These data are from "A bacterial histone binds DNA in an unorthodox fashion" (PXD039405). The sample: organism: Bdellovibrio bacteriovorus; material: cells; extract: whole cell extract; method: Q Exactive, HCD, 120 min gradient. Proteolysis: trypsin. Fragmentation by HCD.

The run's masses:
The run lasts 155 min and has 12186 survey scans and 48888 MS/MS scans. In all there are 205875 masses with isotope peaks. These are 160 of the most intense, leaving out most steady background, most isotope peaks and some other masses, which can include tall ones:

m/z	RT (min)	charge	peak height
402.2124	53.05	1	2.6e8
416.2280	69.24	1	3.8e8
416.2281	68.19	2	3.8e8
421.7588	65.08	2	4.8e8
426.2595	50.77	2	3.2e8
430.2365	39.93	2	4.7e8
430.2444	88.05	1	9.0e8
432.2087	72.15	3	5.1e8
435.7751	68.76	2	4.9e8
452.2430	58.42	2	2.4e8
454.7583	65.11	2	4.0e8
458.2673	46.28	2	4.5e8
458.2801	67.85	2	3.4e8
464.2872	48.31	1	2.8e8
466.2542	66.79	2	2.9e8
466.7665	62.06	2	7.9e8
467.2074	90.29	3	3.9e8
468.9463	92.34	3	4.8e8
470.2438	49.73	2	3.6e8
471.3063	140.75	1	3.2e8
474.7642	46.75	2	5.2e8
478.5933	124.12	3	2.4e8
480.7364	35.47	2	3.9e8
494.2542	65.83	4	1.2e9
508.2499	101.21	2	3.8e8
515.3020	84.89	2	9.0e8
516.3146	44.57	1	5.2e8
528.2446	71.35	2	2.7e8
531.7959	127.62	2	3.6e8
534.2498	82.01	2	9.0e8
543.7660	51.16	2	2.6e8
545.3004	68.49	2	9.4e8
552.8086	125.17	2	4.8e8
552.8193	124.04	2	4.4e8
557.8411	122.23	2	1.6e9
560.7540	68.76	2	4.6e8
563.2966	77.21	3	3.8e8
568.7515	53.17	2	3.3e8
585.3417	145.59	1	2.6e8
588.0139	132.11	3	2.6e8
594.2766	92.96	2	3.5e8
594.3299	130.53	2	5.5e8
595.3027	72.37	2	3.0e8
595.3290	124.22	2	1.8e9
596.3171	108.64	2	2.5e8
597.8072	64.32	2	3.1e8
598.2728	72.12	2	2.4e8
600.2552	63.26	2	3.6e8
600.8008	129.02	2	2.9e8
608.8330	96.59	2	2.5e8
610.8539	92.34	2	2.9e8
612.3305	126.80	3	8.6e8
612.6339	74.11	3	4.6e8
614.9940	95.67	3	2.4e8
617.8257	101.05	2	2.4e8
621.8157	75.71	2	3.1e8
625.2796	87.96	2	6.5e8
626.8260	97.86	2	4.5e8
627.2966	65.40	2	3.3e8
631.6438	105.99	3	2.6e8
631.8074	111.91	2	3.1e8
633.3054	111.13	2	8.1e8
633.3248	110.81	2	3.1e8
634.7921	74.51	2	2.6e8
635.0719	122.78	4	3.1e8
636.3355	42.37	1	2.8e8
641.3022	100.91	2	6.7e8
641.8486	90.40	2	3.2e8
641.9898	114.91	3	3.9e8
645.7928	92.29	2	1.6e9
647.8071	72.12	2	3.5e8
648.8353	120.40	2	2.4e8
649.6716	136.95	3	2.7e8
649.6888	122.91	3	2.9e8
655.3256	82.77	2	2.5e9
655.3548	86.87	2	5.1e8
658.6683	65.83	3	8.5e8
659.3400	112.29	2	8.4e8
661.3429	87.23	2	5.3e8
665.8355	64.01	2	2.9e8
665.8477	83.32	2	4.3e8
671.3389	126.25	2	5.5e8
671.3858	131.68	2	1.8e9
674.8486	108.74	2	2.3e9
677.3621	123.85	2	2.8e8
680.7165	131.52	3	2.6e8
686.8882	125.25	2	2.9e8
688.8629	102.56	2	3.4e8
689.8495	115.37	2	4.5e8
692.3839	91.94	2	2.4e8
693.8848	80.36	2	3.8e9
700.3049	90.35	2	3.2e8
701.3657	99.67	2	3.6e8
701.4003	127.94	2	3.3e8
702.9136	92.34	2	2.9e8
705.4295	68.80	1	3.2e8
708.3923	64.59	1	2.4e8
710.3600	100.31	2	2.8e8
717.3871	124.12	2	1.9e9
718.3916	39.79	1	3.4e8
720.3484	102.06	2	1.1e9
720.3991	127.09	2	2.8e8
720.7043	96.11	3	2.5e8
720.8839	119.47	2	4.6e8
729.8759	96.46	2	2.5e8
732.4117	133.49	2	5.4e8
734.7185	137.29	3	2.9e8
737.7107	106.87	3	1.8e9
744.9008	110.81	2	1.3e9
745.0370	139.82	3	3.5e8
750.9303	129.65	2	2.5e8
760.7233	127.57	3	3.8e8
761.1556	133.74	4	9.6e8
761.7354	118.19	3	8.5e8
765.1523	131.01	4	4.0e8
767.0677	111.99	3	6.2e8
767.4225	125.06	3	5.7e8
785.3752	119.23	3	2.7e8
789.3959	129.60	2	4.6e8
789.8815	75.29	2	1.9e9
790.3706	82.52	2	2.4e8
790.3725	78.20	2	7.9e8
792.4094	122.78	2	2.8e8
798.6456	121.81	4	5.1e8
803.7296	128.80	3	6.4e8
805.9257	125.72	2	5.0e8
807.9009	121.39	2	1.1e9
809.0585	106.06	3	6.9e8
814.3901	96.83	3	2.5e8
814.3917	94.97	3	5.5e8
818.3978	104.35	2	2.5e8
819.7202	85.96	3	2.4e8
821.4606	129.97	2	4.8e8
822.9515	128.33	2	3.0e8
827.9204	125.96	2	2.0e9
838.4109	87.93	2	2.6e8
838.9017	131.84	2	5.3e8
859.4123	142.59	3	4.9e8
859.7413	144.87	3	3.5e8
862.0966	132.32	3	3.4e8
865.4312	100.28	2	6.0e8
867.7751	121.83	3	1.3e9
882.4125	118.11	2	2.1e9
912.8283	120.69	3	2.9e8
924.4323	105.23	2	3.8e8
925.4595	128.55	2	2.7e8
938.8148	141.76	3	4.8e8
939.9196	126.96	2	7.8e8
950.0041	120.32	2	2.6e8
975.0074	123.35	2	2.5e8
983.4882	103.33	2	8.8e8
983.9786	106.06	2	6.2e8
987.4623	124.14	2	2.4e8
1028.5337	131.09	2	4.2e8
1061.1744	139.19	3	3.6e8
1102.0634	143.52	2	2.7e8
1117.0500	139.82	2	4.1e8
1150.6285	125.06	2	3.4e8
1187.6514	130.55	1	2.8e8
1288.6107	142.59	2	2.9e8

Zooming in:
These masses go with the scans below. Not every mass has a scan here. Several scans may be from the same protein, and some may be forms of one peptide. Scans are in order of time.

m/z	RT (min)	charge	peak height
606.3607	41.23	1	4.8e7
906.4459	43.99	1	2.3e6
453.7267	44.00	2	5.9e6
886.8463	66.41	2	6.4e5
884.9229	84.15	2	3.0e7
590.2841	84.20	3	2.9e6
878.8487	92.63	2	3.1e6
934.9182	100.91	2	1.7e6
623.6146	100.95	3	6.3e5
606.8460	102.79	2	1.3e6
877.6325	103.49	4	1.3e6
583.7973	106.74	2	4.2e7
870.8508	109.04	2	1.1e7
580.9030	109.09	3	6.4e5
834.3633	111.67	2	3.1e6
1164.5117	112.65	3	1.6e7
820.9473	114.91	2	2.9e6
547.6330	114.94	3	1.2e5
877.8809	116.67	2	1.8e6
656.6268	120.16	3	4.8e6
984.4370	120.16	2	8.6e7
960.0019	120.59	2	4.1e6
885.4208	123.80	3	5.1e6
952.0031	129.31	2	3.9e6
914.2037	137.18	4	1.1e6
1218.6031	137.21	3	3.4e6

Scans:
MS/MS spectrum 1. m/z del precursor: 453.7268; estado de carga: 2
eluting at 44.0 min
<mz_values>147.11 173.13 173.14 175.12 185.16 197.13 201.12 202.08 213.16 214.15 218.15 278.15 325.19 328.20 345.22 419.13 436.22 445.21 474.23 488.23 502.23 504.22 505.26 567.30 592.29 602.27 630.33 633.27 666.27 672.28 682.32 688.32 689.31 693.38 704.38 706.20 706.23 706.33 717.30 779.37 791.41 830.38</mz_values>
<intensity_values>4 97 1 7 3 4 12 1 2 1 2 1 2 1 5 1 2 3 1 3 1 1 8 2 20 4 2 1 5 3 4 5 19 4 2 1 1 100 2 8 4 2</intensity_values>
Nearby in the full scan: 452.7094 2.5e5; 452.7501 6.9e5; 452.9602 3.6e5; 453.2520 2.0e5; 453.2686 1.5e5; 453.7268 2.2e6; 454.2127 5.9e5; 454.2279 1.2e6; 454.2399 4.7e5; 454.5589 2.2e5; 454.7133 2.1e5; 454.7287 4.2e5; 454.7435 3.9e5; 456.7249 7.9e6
First choice: SINSC[Carbamidomethyl]GIR - 99%
From: Uncharacterized protein (Bd2403, Q6MKI7)
Marked peaks: y1 175.12, y3 345.22, y4 505.26, y5 592.29, y6 706.33, b2 201.12, y3-NH3 328.20, y4-NH3 488.23, y6-H2O 688.32, y6-NH3 689.31, a2 173.13, precursor-NH3^2 445.21, NS internal 202.08, NSC[Carbamidomethyl]G internal 419.13

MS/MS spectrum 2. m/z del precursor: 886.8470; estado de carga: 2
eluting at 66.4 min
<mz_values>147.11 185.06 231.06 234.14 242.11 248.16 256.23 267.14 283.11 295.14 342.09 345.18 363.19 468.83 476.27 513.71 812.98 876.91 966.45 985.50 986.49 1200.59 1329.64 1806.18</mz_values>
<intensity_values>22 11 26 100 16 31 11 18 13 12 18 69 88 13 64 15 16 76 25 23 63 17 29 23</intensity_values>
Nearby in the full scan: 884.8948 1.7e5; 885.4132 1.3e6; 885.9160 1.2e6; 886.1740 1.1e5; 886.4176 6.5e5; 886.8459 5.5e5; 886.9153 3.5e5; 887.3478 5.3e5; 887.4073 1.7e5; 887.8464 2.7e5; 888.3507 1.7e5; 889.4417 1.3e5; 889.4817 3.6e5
First choice: DDEGNEM[Oxidation]EM[Oxidation]DVIESK - 90%
From: Uncharacterized protein (Bd2403, Q6MKI7)
Marked peaks: y1 147.11, y2 234.14, y3 363.19, y4 476.27, y8 966.45, b2 231.06, y3-H2O 345.18, b3-H2O 342.09

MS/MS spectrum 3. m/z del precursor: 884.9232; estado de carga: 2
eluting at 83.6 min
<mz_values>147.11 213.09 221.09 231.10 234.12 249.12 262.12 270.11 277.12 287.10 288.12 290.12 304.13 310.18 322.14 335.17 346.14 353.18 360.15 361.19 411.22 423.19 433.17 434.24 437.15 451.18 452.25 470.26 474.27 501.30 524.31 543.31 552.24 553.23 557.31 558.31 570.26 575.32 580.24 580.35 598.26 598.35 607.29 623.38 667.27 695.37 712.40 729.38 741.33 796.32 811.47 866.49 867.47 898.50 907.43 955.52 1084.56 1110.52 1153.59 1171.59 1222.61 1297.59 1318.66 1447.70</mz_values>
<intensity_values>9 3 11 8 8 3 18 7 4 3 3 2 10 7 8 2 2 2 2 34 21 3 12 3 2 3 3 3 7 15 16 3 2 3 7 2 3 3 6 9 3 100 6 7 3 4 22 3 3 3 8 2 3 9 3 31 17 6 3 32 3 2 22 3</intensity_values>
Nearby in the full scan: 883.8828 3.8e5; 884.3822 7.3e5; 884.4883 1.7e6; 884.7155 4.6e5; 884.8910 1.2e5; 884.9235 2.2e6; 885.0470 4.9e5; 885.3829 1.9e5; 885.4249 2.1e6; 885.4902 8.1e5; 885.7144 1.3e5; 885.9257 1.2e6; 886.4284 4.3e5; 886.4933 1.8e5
First choice: YGTEFSEGSVNPPASVK - 99%
From: Uncharacterized protein (Bd2403, Q6MKI7)
Marked peaks: y1 147.11, y5 501.30, y6 598.35, y7 712.40, y8 811.47, y9 898.50, y10 955.52, y11 1084.56, y12 1171.59, y13 1318.66, y14 1447.70, b2 221.09, b3 322.14, b4 451.18, b5 598.26, y6-H2O 580.35, y7-NH3 695.37, y12-H2O 1153.59, b3-H2O 304.13, b4-H2O 433.17, b5-H2O 580.24, b6-H2O 667.27, b7-H2O 796.32, a4 423.19, a5 570.26, TE-H2O internal 213.09, TE internal 231.10, EF-CO internal 249.12, GTE-H2O internal 270.11, EF internal 277.12, GTE internal 288.12, PPAS internal 353.18, PPASV internal 452.25

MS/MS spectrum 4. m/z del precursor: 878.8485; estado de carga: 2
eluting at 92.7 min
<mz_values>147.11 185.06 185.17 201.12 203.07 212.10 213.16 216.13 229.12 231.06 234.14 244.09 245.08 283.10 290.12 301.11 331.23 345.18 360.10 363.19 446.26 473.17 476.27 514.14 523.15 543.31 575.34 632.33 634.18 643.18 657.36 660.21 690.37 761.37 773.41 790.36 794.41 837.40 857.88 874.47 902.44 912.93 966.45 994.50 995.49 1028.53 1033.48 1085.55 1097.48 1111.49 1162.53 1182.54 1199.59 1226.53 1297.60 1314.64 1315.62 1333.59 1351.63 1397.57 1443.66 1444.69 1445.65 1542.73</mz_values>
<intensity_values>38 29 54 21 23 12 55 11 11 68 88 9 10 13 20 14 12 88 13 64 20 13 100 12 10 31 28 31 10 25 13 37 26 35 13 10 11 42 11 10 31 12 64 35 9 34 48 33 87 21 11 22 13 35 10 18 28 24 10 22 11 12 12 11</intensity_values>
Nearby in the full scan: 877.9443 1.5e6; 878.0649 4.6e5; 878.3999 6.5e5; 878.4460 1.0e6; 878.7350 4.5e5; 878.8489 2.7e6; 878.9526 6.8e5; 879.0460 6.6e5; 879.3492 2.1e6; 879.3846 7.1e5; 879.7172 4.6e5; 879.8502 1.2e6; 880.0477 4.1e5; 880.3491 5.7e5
Compared with scan 2, this peptide measures about 16.00 Da lighter. The peaks in common include that scan's b2, y1, y2, y3, y4 and y8.
First choice: DDEGNEMEM[Oxidation]DVIESK - 99%
From: Uncharacterized protein (Bd2403, Q6MKI7)
Marked peaks: y1 147.11, y2 234.14, y3 363.19, y4 476.27, y5 575.34, y6 690.37, y7 837.40, y8 966.45, y9 1097.48, y10 1226.53, b2 231.06, b3 360.10, b6 660.21, y2-H2O 216.13, y3-H2O 345.18, y8-CH4SO 902.44, y9-CH4SO 1033.48, y10-CH4SO 1162.53, y12-CH4SO 1333.59, b5-NH3 514.14, b6-NH3 643.18, a2 203.07, VI-CO internal 185.17, VI internal 213.16, NE internal 244.09, DE internal 245.08, EGN-H2O internal 283.10, EGN internal 301.11, MEM[Oxidation]D internal 523.15
Looks chimeric with: AAM[Oxidation]M[Oxidation]ASSEGGMDIEEVAEHNPDAIK (3+, m/z 879.05): b3 290.12, y3 331.23, y4 446.26, y5 543.31, y6 657.36, y7 794.41

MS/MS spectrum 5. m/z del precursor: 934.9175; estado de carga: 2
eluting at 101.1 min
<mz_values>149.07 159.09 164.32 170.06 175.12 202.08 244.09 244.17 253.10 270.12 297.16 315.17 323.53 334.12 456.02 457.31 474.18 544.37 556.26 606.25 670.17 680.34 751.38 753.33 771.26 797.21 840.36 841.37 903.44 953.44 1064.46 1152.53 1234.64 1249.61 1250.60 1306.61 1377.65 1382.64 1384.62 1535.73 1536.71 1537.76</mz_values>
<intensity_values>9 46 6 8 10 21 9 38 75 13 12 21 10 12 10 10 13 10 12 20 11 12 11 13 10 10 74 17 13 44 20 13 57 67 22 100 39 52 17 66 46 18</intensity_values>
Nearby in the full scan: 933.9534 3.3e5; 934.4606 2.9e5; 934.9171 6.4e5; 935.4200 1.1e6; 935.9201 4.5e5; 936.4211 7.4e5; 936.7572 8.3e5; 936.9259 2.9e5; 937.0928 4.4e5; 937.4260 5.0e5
First choice: WM[Oxidation]GTAGPAQISFSN[Deamidated]C[Carbamidomethyl]PK - 90% / W[Oxidation]MGTAGPAQISFSN[Deamidated]C[Carbamidomethyl]PK - 5%
From: Uncharacterized protein (Bd2403, Q6MKI7)
Marked peaks for the leading candidate: y2 244.17, y5 606.25, y6 753.33, y7 840.36, y8 953.44, y10 1152.53, y11 1249.61, y12 1306.61, y13 1377.65, y15 1535.73, b2 334.12, y9-NH3 1064.46, b2-CH4SO 270.12, b4-H2O 474.18, PAQ internal 297.16, imm W 159.09

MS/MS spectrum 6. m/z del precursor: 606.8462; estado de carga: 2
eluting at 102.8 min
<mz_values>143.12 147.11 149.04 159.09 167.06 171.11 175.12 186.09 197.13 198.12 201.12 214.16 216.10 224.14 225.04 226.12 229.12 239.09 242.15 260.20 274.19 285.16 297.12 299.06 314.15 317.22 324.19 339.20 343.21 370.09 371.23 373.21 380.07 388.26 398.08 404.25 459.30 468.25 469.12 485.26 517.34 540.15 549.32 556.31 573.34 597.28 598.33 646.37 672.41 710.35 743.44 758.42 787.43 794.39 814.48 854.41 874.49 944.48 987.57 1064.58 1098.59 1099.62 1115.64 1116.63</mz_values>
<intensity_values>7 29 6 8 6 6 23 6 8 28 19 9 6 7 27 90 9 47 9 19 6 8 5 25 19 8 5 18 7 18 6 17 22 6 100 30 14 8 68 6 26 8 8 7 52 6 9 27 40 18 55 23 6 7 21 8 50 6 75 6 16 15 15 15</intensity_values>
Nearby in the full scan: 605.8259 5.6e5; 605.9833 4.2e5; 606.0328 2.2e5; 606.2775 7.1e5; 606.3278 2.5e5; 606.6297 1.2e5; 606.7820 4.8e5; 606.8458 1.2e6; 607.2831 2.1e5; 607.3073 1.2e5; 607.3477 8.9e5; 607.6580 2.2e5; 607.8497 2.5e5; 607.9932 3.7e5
First choice: PQIEVELSGLK - 99%
From: Uncharacterized protein (Bd2403, Q6MKI7)
Marked peaks: y1 147.11, y2 260.20, y3 317.22, y4 404.25, y5 517.34, y6 646.37, y8 874.49, y9 987.57, y10 1115.64, b2 226.12, b3 339.20, b4 468.25, y10-NH3 1098.59, y10-H2O^2 549.32, a2 198.12, precursor-NH3^2 598.33, LSGL internal 371.23, y10 isotope 1116.63

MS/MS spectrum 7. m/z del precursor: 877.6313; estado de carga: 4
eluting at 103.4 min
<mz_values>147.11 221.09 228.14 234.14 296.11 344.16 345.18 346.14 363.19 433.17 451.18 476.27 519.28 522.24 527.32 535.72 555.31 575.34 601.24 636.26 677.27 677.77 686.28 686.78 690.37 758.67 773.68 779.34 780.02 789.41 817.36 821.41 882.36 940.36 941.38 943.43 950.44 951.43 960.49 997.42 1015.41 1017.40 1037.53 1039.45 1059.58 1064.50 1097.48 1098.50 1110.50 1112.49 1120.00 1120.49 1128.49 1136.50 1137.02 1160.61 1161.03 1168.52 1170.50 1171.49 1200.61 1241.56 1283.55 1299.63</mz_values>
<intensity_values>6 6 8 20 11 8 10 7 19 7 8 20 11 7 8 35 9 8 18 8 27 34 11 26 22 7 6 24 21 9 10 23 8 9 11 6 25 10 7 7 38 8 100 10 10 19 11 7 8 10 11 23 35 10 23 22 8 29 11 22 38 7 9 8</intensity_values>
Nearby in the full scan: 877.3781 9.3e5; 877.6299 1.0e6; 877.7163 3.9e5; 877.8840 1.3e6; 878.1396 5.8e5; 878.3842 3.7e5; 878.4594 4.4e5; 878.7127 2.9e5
First choice: YGTEFSEGSVNPPASVKDDEGNEM[Oxidation]EMDVIESK picked at isotope +1 - 75% / YGTEFSEGSVNPPASVKDDEGN[Deamidated]EM[Oxidation]EMDVIESK - 5%
From: Uncharacterized protein (Bd2403, Q6MKI7)
Marked peaks for the leading candidate: y1 147.11, y2 234.14, y3 363.19, y4 476.27, y5 575.34, y6 690.37, y7 821.41, y8 950.44, y9 1097.48, y20^2 1120.00, y21^2 1168.52, y21^3 779.34, y22^3 817.36, b2 221.09, b4 451.18, b11 1171.49, y3-H2O 345.18, b4-H2O 433.17, b9-H2O 940.36, b10-H2O 1039.45, MDV internal 346.14

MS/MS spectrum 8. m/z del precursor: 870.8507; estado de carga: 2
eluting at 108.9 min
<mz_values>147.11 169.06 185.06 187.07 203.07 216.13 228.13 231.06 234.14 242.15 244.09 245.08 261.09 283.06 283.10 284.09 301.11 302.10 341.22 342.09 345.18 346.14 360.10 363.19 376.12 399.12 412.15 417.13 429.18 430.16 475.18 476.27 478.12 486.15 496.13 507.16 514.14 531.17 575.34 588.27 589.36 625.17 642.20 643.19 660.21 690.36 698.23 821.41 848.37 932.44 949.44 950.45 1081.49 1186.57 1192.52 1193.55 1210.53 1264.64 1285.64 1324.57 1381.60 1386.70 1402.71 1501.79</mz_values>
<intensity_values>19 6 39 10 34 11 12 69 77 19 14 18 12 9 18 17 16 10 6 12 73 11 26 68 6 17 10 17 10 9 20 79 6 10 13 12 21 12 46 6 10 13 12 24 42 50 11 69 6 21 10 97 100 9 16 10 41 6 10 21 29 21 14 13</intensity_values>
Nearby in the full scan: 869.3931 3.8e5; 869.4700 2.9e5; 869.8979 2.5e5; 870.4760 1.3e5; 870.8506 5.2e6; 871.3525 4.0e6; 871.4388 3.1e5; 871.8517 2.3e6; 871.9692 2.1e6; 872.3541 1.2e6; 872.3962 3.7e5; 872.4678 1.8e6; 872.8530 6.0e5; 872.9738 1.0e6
Compared with scan 4, this peptide measures about 16.00 Da lighter. Shared peaks include that scan's b3, b6, y1, y2, y3, y4, y5 and y6. Moved by the same mass: scan 4's y7 to 821.41, y8 to 950.45, y9 to 1081.49, y10 to 1210.53.
First choice: DDEGNEMEMDVIESK - 99%
From: Uncharacterized protein (Bd2403, Q6MKI7)
Marked peaks: y1 147.11, y2 234.14, y3 363.19, y4 476.27, y5 575.34, y6 690.36, y7 821.41, y8 950.45, y9 1081.49, y10 1210.53, y11 1324.57, y12 1381.60, b2 231.06, b3 360.10, b4 417.13, b5 531.17, b6 660.21, y2-H2O 216.13, y3-H2O 345.18, y8-H2O 932.44, y10-H2O 1192.52, b3-H2O 342.09, b4-H2O 399.12, b5-NH3 514.14, b6-H2O 642.20, b6-NH3 643.19, a2 203.07, EG-H2O internal 169.06, EG internal 187.07, NE internal 244.09, DE internal 245.08, EM internal 261.09, EGN-H2O internal 283.10, DEG-H2O internal 284.09, EGN internal 301.11, DEG internal 302.10, MDV internal 346.14, EMD internal 376.12, EGNE internal 430.16, EMDV internal 475.18, MEMD internal 507.16

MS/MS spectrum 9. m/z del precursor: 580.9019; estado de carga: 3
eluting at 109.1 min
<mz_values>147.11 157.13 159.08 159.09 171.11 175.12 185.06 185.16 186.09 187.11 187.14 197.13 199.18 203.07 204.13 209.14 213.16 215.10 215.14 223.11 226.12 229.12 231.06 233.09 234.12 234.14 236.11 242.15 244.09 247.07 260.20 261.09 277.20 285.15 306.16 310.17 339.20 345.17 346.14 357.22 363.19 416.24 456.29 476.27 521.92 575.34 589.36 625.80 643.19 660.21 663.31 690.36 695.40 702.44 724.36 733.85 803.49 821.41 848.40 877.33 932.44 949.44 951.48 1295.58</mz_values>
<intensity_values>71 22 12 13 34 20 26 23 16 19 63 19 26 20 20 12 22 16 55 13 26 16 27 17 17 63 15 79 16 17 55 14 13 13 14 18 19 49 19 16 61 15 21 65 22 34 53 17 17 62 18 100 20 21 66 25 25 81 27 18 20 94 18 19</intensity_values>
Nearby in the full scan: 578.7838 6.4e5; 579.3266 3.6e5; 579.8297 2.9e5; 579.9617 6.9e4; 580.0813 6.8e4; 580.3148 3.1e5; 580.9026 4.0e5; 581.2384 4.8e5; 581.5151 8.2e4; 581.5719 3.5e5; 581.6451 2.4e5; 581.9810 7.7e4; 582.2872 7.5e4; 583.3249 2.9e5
Same neutral mass as scan 8, at another charge and at about the same time. Shared peaks include scan 8's b6, y1, y2, y3, y4, y5, y6 and y7.
First choice: DDEGNEMEMDVIESK - 99%
From: Uncharacterized protein (Bd2403, Q6MKI7)
Marked peaks: y1 147.11, y2 234.14, y3 363.19, y4 476.27, y5 575.34, y6 690.36, y7 821.41, b2 231.06, b6 660.21, y3-H2O 345.17, y8-H2O 932.44, b6-NH3 643.19, a2 203.07, MDV internal 346.14

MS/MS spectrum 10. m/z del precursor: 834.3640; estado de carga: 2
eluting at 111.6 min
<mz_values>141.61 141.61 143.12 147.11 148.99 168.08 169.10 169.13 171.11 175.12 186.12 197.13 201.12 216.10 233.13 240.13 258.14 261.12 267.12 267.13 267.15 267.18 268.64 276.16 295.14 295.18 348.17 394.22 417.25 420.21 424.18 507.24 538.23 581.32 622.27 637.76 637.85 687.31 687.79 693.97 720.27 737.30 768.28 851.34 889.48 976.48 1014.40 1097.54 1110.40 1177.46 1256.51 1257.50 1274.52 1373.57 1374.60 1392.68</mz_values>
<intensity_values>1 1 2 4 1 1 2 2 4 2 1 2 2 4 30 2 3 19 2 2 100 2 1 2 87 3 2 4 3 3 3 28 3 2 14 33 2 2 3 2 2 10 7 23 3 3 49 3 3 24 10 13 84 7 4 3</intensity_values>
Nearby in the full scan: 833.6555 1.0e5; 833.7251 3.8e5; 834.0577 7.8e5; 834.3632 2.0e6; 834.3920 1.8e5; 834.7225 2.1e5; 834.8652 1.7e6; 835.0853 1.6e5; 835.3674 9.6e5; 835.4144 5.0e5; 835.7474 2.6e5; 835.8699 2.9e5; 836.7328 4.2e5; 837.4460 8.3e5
First choice: FFVPYYNDDSGSEK - 99%
From: Uncharacterized protein (Bd2403, Q6MKI7)
Marked peaks: y1 147.11, y2 276.16, y4 420.21, y5 507.24, y6 622.27, y7 737.30, y8 851.34, y9 1014.40, y10 1177.46, y11 1274.52, y11^2 637.76, y12 1373.57, b2 295.14, b3 394.22, y2-H2O 258.14, y7-NH3 720.27, y11-H2O 1256.51, y11-NH3 1257.50, a2 267.15, VP-CO internal 169.13, VP internal 197.13, PY-CO internal 233.13, PY internal 261.12, PYY internal 424.18, PYYN internal 538.23, PYYNDD internal 768.28

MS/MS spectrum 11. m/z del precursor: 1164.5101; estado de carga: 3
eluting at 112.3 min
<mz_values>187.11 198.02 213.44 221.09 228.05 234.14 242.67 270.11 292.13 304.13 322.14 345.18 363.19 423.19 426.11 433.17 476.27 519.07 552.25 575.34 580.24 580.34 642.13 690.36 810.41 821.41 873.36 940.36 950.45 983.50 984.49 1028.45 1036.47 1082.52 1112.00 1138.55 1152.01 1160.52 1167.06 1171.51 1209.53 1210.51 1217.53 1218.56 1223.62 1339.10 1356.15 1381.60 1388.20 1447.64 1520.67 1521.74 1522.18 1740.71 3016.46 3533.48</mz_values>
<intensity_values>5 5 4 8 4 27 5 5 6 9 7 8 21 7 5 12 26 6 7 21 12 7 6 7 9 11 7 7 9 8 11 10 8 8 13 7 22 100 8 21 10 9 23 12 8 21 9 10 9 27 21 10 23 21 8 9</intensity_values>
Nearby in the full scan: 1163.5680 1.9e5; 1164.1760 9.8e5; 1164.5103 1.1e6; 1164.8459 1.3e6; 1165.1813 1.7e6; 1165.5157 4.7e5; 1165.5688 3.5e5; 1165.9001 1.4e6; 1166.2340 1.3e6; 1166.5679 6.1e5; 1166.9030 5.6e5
First choice: YGTEFSEGSVNPPASVKDDEGNEMEMDVIESK picked at isotope +1 - 90%
From: Uncharacterized protein (Bd2403, Q6MKI7)
Marked peaks: y2 234.14, y3 363.19, y4 476.27, y5 575.34, y6 690.36, y7 821.41, y8 950.45, y10 1210.51, y12 1381.60, y15 1740.71, y20^2 1112.00, y21^2 1160.52, y22^2 1217.53, y25^2 1339.10, y28^2 1520.67, b2 221.09, b3 322.14, b11 1171.51, y3-H2O 345.18, y21-NH3^2 1152.01, b3-H2O 304.13, b4-H2O 433.17, b5-H2O 580.24, b9-H2O 940.36, SV internal 187.11

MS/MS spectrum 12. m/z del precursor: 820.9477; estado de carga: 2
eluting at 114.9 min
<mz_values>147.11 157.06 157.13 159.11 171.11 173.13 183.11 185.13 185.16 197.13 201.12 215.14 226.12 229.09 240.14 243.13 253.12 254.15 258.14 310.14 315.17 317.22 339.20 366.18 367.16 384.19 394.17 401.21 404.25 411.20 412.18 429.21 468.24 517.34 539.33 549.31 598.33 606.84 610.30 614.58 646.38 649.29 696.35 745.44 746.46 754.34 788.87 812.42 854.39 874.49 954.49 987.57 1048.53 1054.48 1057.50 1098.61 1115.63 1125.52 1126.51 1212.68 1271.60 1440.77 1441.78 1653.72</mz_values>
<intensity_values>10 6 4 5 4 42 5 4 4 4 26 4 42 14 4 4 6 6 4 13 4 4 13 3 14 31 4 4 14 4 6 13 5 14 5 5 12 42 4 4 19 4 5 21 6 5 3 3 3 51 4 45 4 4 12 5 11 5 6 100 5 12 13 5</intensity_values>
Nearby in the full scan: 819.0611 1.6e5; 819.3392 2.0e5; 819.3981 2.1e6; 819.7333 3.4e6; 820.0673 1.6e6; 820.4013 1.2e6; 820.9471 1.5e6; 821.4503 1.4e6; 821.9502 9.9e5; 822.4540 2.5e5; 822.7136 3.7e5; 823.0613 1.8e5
Compared with scan 6, this peptide measures about 428.20 Da heavier. Recurring here: that scan's y1, y3, y4, y5, y6, y8, y9 and y10.
First choice: SLGGNPQIEVELSGLK - 99%
From: Uncharacterized protein (Bd2403, Q6MKI7)
Marked peaks: y1 147.11, y3 317.22, y4 404.25, y5 517.34, y6 646.38, y7 745.44, y8 874.49, y9 987.57, y10 1115.63, y11 1212.68, y11^2 606.84, y14 1440.77, b2 201.12, b3 258.14, b4 315.17, b5 429.21, y10-NH3 1098.61, y10-H2O^2 549.31, y11-NH3^2 598.33, b2-H2O 183.11, b3-H2O 240.14, b5-H2O 411.20, b5-NH3 412.18, a2 173.13, a5 401.21, LG internal 171.11, IE-CO internal 215.14, PQ internal 226.12, GGN internal 229.09, IE internal 243.13, PQI internal 339.20, PQIE internal 468.24, y14 isotope 1441.78

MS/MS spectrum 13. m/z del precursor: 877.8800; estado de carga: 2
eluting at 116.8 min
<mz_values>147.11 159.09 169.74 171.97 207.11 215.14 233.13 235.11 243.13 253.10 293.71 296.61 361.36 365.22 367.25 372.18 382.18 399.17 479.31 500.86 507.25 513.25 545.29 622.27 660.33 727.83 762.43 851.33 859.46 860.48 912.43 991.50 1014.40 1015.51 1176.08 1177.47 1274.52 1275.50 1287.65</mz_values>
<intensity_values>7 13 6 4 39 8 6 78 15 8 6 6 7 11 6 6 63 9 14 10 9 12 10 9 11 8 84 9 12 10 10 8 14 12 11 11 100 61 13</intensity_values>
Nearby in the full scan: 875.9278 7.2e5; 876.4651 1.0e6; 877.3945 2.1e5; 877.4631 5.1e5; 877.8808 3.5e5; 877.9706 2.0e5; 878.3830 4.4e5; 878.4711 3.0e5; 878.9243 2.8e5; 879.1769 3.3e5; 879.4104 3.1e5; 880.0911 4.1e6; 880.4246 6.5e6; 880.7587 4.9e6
Against scan 10, this peptide measures about 87.03 Da heavier. Shared peaks include scan 10's y1, y6, y8, y9, y10 and y11. Moved by the same mass: scan 10's b2 to 382.18 (b3 here).
First choice: SFFVPYYNDDSGSEK - 99%
From: Uncharacterized protein (Bd2403, Q6MKI7)
Marked peaks: y1 147.11, y6 622.27, y8 851.33, y9 1014.40, y10 1177.47, y11 1274.52, b2 235.11, b3 382.18, a2 207.11

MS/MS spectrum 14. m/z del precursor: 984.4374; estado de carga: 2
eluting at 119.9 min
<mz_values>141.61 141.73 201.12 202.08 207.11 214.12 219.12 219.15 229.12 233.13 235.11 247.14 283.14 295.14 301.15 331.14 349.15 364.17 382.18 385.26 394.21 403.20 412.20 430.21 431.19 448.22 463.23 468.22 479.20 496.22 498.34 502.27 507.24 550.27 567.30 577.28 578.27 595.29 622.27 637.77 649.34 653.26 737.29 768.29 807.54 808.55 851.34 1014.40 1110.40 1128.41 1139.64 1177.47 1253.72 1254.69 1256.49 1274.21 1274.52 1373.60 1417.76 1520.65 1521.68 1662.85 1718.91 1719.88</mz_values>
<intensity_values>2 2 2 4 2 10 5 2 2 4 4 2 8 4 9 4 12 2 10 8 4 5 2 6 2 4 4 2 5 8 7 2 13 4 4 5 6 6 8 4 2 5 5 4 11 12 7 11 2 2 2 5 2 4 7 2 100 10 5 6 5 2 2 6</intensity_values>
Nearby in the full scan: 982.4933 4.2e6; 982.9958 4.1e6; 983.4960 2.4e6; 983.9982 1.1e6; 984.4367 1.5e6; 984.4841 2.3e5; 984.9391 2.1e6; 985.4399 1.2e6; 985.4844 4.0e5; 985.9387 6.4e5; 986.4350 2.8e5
Compared with scan 13, this peptide measures about 213.11 Da heavier. The peaks in common include that scan's y6, y8, y9, y10 and y11. Shifted by that mass: that scan's b2 to 448.22 (b4 here), b3 to 595.29 (b5 here).
First choice: VNSFFVPYYNDDSGSEK - 99%
From: Uncharacterized protein (Bd2403, Q6MKI7)
Marked peaks: y5 507.24, y6 622.27, y7 737.29, y8 851.34, y9 1014.40, y10 1177.47, y11 1274.52, y11^2 637.77, y12 1373.60, y13 1520.65, b2 214.12, b3 301.15, b4 448.22, b5 595.29, y11-H2O 1256.49, b3-H2O 283.14, b4-H2O 430.21, b4-NH3 431.19, b5-H2O 577.28, b5-NH3 578.27, a5 567.30, NS internal 202.08, SF-CO internal 207.11, FV-CO internal 219.15, SF internal 235.11, FV internal 247.14, FF internal 295.14, NSF-H2O internal 331.14, NSF internal 349.15, SFF-H2O internal 364.17, SFF internal 382.18, FFV internal 394.21, NSFF internal 496.22, PYYND internal 653.26, PYYNDD internal 768.29

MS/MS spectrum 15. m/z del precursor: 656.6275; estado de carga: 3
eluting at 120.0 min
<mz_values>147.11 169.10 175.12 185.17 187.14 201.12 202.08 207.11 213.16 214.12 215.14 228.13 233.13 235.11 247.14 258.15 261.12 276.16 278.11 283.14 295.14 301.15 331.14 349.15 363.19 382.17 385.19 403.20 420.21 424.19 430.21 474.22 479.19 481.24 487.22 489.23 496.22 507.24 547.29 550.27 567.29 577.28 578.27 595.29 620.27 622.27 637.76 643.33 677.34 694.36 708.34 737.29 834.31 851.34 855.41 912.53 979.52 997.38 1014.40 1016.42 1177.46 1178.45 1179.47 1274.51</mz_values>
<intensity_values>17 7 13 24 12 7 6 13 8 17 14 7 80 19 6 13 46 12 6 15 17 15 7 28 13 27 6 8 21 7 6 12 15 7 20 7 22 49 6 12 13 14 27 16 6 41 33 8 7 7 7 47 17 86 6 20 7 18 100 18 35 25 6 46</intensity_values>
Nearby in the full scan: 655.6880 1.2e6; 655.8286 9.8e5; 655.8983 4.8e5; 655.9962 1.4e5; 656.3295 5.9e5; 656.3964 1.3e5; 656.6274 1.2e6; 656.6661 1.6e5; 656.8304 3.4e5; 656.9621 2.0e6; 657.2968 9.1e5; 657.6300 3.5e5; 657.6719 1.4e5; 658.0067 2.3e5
The same neutral mass as scan 14, at another charge and at about the same time. The peaks in common include scan 14's y5, y6, y7, y8, y9, y10, y11 and y11^2.
First choice: VNSFFVPYYNDDSGSEK - 99%
From: Uncharacterized protein (Bd2403, Q6MKI7)
Marked peaks: y1 147.11, y2 276.16, y3 363.19, y4 420.21, y5 507.24, y6 622.27, y7 737.29, y8 851.34, y9 1014.40, y10 1177.46, y11 1274.51, y11^2 637.76, b2 214.12, b3 301.15, b5 595.29, b6 694.36, y2-H2O 258.15, y5-H2O 489.23, y8-NH3 834.31, y9-NH3 997.38, b3-H2O 283.14, b4-H2O 430.21, b5-H2O 577.28, b5-NH3 578.27, a5 567.29, NS internal 202.08, SF-CO internal 207.11, PY-CO internal 233.13, SF internal 235.11, FV internal 247.14, PY internal 261.12, YN internal 278.11, FF internal 295.14, NSF-H2O internal 331.14, NSF internal 349.15, SFF internal 382.17, PYY internal 424.19, SFFV internal 481.24, NSFF internal 496.22

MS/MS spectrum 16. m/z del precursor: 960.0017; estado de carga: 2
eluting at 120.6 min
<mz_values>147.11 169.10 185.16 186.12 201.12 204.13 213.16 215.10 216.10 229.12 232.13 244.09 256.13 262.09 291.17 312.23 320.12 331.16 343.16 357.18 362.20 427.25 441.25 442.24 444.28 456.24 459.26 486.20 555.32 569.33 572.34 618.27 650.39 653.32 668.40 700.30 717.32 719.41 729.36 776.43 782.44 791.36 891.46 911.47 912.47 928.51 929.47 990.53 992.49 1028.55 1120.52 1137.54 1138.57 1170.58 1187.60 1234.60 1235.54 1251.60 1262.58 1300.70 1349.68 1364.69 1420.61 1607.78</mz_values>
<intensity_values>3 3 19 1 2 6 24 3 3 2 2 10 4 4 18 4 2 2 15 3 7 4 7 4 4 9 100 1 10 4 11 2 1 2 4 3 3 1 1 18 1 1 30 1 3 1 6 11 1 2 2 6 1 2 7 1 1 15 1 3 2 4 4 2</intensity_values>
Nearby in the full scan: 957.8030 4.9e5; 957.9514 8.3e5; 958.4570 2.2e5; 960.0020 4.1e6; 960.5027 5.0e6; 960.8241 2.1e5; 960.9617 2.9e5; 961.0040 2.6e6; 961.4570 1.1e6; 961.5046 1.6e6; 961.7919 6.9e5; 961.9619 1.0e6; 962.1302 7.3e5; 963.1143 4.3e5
First choice: VIVDQINM[Oxidation]VDGFLPASGK - 99%
From: Uncharacterized protein (Bd2403, Q6MKI7)
Marked peaks: y1 147.11, y2 204.13, y3 291.17, y4 362.20, y5 459.26, y6 572.34, y7 719.41, y8 776.43, y9 891.46, y10 990.53, y12 1251.60, y13 1364.69, y15 1607.78, b2 213.16, b3 312.23, b4 427.25, b5 555.32, b6 668.40, b7 782.44, b8 929.47, b9 1028.55, y2-H2O 186.12, y5-H2O 441.25, y5-NH3 442.24, y12-CH4SO 1187.60, y13-CH4SO 1300.70, b6-H2O 650.39, b8-H2O 911.47, a2 185.16, PA internal 169.10, VD internal 215.10, ASG internal 216.10, DQ internal 244.09, PAS internal 256.13, NM[Oxidation] internal 262.09, DGF internal 320.12, VDQ internal 343.16, DQI internal 357.18, IVDQ internal 456.24

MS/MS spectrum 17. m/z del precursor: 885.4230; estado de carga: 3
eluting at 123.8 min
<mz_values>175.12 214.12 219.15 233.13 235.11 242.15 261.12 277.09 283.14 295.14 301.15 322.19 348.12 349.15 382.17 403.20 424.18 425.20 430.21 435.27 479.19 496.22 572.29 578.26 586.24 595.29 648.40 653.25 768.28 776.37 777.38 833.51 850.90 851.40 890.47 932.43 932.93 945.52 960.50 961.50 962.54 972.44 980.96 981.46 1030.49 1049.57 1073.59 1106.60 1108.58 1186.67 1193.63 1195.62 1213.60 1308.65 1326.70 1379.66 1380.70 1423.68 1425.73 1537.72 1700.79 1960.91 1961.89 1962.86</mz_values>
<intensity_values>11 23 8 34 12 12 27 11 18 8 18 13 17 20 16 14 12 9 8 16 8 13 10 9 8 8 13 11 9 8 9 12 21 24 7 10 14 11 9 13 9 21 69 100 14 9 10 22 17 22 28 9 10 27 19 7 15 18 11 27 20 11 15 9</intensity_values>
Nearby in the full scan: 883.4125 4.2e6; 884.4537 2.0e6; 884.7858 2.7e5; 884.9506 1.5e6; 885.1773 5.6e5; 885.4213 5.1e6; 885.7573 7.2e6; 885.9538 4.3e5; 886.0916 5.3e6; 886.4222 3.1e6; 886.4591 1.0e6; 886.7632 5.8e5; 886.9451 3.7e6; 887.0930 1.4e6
Against scan 15, this peptide measures about 686.39 Da heavier. The peaks in common include scan 15's b2, b3 and b5. Shifted by that mass: that scan's y1 to 833.51 (y6 here), y2 to 962.54 (y7 here), y3 to 1049.57 (y8 here), y4 to 1106.60 (y9 here), y5 to 1193.63 (y10 here).
First choice: VNSFFVPYYNDDSGSEK[Carbamidomethyl]NVLFR - 75%
From: Uncharacterized protein (Bd2403, Q6MKI7), if the peptide is right
Marked peaks: y1 175.12, y2 322.19, y3 435.27, y6 833.51, y7 962.54, y8 1049.57, y9 1106.60, y10 1193.63, y11 1308.65, y12 1423.68, y13 1537.72, y14 1700.79, y14^2 850.90, y15^2 932.43, y16 1960.91, y16^2 980.96, y17^2 1030.49, b2 214.12, b3 301.15, b5 595.29, y7-NH3 945.52, y16-NH3^2 972.44, b3-H2O 283.14, b4-H2O 430.21, b5-NH3 578.26, PY-CO internal 233.13, SF internal 235.11, PY internal 261.12, FF internal 295.14, NSF internal 349.15, SFF internal 382.17, PYY internal 424.18, NSFF internal 496.22, PYYND internal 653.25, PYYNDD internal 768.28, y14^2 isotope 851.40, y15^2 isotope 932.93, y16^2 isotope 981.46, y16 isotope 1961.89

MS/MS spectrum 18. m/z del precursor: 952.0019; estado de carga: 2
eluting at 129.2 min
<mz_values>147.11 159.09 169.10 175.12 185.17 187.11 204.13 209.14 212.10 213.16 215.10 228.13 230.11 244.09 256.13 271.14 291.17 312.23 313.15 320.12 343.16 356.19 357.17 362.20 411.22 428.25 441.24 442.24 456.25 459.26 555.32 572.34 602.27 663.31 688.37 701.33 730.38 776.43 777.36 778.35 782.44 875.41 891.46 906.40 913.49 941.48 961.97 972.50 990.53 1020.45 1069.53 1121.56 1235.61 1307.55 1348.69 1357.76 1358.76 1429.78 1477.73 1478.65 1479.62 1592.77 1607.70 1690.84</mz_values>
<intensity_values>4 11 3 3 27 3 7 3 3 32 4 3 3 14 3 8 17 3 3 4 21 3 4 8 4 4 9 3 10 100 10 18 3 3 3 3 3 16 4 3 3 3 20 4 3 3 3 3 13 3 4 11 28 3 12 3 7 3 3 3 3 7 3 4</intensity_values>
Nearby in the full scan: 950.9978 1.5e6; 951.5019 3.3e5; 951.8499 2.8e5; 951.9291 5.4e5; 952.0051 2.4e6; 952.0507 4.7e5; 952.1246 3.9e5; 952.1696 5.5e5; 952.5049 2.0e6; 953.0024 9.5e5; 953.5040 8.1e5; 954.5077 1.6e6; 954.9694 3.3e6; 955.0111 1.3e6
Against scan 16, this peptide measures about 16.00 Da lighter. Recurring here: scan 16's y2, y3, y4, y5, y6, y8, y9 and y10. Moved by the same mass: that scan's b8 to 913.49, y12 to 1235.61, y13 to 1348.69.
First choice: VIVDQINMVDGFLPASGK - 99%
From: Uncharacterized protein (Bd2403, Q6MKI7)
Marked peaks: y1 147.11, y2 204.13, y3 291.17, y4 362.20, y5 459.26, y6 572.34, y8 776.43, y9 891.46, y10 990.53, y11 1121.56, y12 1235.61, y13 1348.69, y16 1690.84, b2 213.16, b3 312.23, b5 555.32, b7 782.44, b8 913.49, y2-NH3 187.11, y5-H2O 441.24, y10-H2O 972.50, y14-NH3^2 730.38, a2 185.17, PA internal 169.10, VD internal 215.10, IN internal 228.13, DQ internal 244.09, PAS internal 256.13, PASG internal 313.15, DGF internal 320.12, VDQ internal 343.16, DQI internal 357.17, IVDQ internal 456.25

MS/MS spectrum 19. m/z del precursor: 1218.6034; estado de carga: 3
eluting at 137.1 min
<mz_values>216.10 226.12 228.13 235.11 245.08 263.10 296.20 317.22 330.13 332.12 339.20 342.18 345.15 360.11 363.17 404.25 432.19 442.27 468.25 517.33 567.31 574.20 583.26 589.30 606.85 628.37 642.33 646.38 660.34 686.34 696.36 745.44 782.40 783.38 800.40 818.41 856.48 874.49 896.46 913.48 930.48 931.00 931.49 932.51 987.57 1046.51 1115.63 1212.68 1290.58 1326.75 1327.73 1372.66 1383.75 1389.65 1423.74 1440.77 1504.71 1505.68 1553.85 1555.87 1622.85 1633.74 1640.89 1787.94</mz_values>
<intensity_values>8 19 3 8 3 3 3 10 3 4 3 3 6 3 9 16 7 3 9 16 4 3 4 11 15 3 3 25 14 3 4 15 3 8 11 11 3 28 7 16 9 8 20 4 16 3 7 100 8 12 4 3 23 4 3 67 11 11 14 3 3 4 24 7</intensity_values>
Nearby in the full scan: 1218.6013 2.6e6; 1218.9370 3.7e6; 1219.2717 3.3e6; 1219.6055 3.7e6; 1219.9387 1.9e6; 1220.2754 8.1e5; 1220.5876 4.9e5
Relative to scan 12, this peptide measures about 2012.91 Da heavier. The peaks in common include that scan's y6, y7, y8, y9, y10, y11, y11^2 and y14.
First choice: LTVQM[Oxidation]AGTIDEDVDFSQFSLGGNPQIEVELSGLK - 99%
From: Uncharacterized protein (Bd2403, Q6MKI7)
Marked peaks: y3 317.22, y4 404.25, y5 517.33, y6 646.38, y7 745.44, y8 874.49, y9 987.57, y10 1115.63, y11 1212.68, y11^2 606.85, y12 1326.75, y13 1383.75, y14 1440.77, y15 1553.85, y16 1640.89, y17 1787.94, b4 442.27, b5 589.30, b6 660.34, b8 818.41, b9 931.49, b10 1046.51, b12 1290.58, b13 1389.65, b14 1504.71, y6-H2O 628.37, y8-H2O 856.48, y14-NH3 1423.74, y16-H2O 1622.85, b3-H2O 296.20, b6-H2O 642.33, b8-H2O 800.40, b9-H2O 913.48, b15-H2O 1633.74, SQ internal 216.10, PQ internal 226.12, VQ internal 228.13, FS internal 235.11, DE internal 245.08, DF internal 263.10, DVD internal 330.13, PQI internal 339.20, LGGN internal 342.18, FSQ-H2O internal 345.15, DED internal 360.11, FSQ internal 363.17, PQIE internal 468.25, PQIEVE internal 696.36

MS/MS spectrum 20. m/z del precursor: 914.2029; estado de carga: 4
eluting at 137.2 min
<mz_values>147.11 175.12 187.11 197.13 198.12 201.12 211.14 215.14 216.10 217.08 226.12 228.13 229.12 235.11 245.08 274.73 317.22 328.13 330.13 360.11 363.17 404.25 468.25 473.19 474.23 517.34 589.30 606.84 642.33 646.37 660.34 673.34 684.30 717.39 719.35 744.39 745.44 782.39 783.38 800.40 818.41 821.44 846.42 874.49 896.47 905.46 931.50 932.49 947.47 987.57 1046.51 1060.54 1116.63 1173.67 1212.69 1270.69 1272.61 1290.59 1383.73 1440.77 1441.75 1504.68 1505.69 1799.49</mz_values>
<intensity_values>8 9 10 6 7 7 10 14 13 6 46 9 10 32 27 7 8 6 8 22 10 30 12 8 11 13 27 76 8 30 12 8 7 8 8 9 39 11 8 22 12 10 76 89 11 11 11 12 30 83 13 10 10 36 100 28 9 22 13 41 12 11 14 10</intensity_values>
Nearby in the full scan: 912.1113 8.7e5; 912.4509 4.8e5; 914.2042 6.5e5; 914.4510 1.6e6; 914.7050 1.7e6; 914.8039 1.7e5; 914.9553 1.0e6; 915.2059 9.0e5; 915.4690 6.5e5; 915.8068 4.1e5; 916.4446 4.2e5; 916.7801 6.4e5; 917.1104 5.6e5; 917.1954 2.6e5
Same neutral mass as scan 19, at another charge and at about the same time. Recurring here: that scan's y6, y7, y8, y9, y11, y11^2, y13 and y14.
First choice: LTVQM[Oxidation]AGTIDEDVDFSQFSLGGNPQIEVELSGLK - 99%
From: Uncharacterized protein (Bd2403, Q6MKI7)
Marked peaks: y1 147.11, y3 317.22, y4 404.25, y5 517.34, y6 646.37, y7 745.44, y8 874.49, y9 987.57, y11 1212.69, y11^2 606.84, y13 1383.73, y14 1440.77, b2 215.14, b5 589.30, b6 660.34, b8 818.41, b9 931.50, b10 1046.51, b12 1290.59, b14 1504.68, b2-H2O 197.13, b6-H2O 642.33, b8-H2O 800.40, PQ-CO internal 198.12, TV internal 201.12, SQ internal 216.10, DE-CO internal 217.08, PQ internal 226.12, VQ internal 228.13, ID internal 229.12, FS internal 235.11, DE internal 245.08, DVD internal 330.13, DED internal 360.11, FSQ internal 363.17, IDED internal 473.19, b14 isotope 1505.69

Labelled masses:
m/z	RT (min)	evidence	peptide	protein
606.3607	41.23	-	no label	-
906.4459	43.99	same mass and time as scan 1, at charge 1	SINSC[Carbamidomethyl]GIR	Uncharacterized protein (Q6MKI7)
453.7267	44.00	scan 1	SINSC[Carbamidomethyl]GIR	Uncharacterized protein (Q6MKI7)
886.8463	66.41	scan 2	DDEGNEM[Oxidation]EM[Oxidation]DVIESK	Uncharacterized protein (Q6MKI7)
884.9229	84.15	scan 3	YGTEFSEGSVNPPASVK	Uncharacterized protein (Q6MKI7)
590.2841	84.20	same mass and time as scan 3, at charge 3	YGTEFSEGSVNPPASVK	Uncharacterized protein (Q6MKI7)
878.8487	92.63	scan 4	DDEGNEMEM[Oxidation]DVIESK	Uncharacterized protein (Q6MKI7)
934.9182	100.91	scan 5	WM[Oxidation]GTAGPAQISFSN[Deamidated]C[Carbamidomethyl]PK (site uncertain)	Uncharacterized protein (Q6MKI7)
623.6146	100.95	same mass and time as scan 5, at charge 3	WM[Oxidation]GTAGPAQISFSN[Deamidated]C[Carbamidomethyl]PK (site uncertain)	Uncharacterized protein (Q6MKI7)
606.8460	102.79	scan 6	PQIEVELSGLK	Uncharacterized protein (Q6MKI7)
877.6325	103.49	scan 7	YGTEFSEGSVNPPASVKDDEGNEM[Oxidation]EMDVIESK picked at isotope +1 (uncertain)	Uncharacterized protein (Q6MKI7)
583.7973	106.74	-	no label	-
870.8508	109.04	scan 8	DDEGNEMEMDVIESK	Uncharacterized protein (Q6MKI7)
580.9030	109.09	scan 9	DDEGNEMEMDVIESK	Uncharacterized protein (Q6MKI7)
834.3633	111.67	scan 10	FFVPYYNDDSGSEK	Uncharacterized protein (Q6MKI7)
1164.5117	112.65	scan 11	YGTEFSEGSVNPPASVKDDEGNEMEMDVIESK picked at isotope +1	Uncharacterized protein (Q6MKI7)
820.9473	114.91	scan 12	SLGGNPQIEVELSGLK	Uncharacterized protein (Q6MKI7)
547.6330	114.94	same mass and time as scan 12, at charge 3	SLGGNPQIEVELSGLK	Uncharacterized protein (Q6MKI7)
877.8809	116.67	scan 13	SFFVPYYNDDSGSEK	Uncharacterized protein (Q6MKI7)
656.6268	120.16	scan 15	VNSFFVPYYNDDSGSEK	Uncharacterized protein (Q6MKI7)
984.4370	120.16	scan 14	VNSFFVPYYNDDSGSEK	Uncharacterized protein (Q6MKI7)
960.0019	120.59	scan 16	VIVDQINM[Oxidation]VDGFLPASGK	Uncharacterized protein (Q6MKI7)
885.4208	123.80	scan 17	VNSFFVPYYNDDSGSEK[Carbamidomethyl]NVLFR (uncertain)	Uncharacterized protein (Q6MKI7), if the peptide is right
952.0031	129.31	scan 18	VIVDQINMVDGFLPASGK	Uncharacterized protein (Q6MKI7)
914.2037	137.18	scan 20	LTVQM[Oxidation]AGTIDEDVDFSQFSLGGNPQIEVELSGLK	Uncharacterized protein (Q6MKI7)
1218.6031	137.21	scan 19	LTVQM[Oxidation]AGTIDEDVDFSQFSLGGNPQIEVELSGLK	Uncharacterized protein (Q6MKI7)

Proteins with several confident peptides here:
- Scans 1, 2, 3, 4, 5, 6, 7, 8, 9, 10, 11, 12, 13, 14, 15, 16, 18, 19 and 20: 12 peptides of Uncharacterized protein (Bd2403, Q6MKI7). These scans cover residues 22-63, 68-119 and 125-156 of its 163 residues. Scan 17 may belong here too.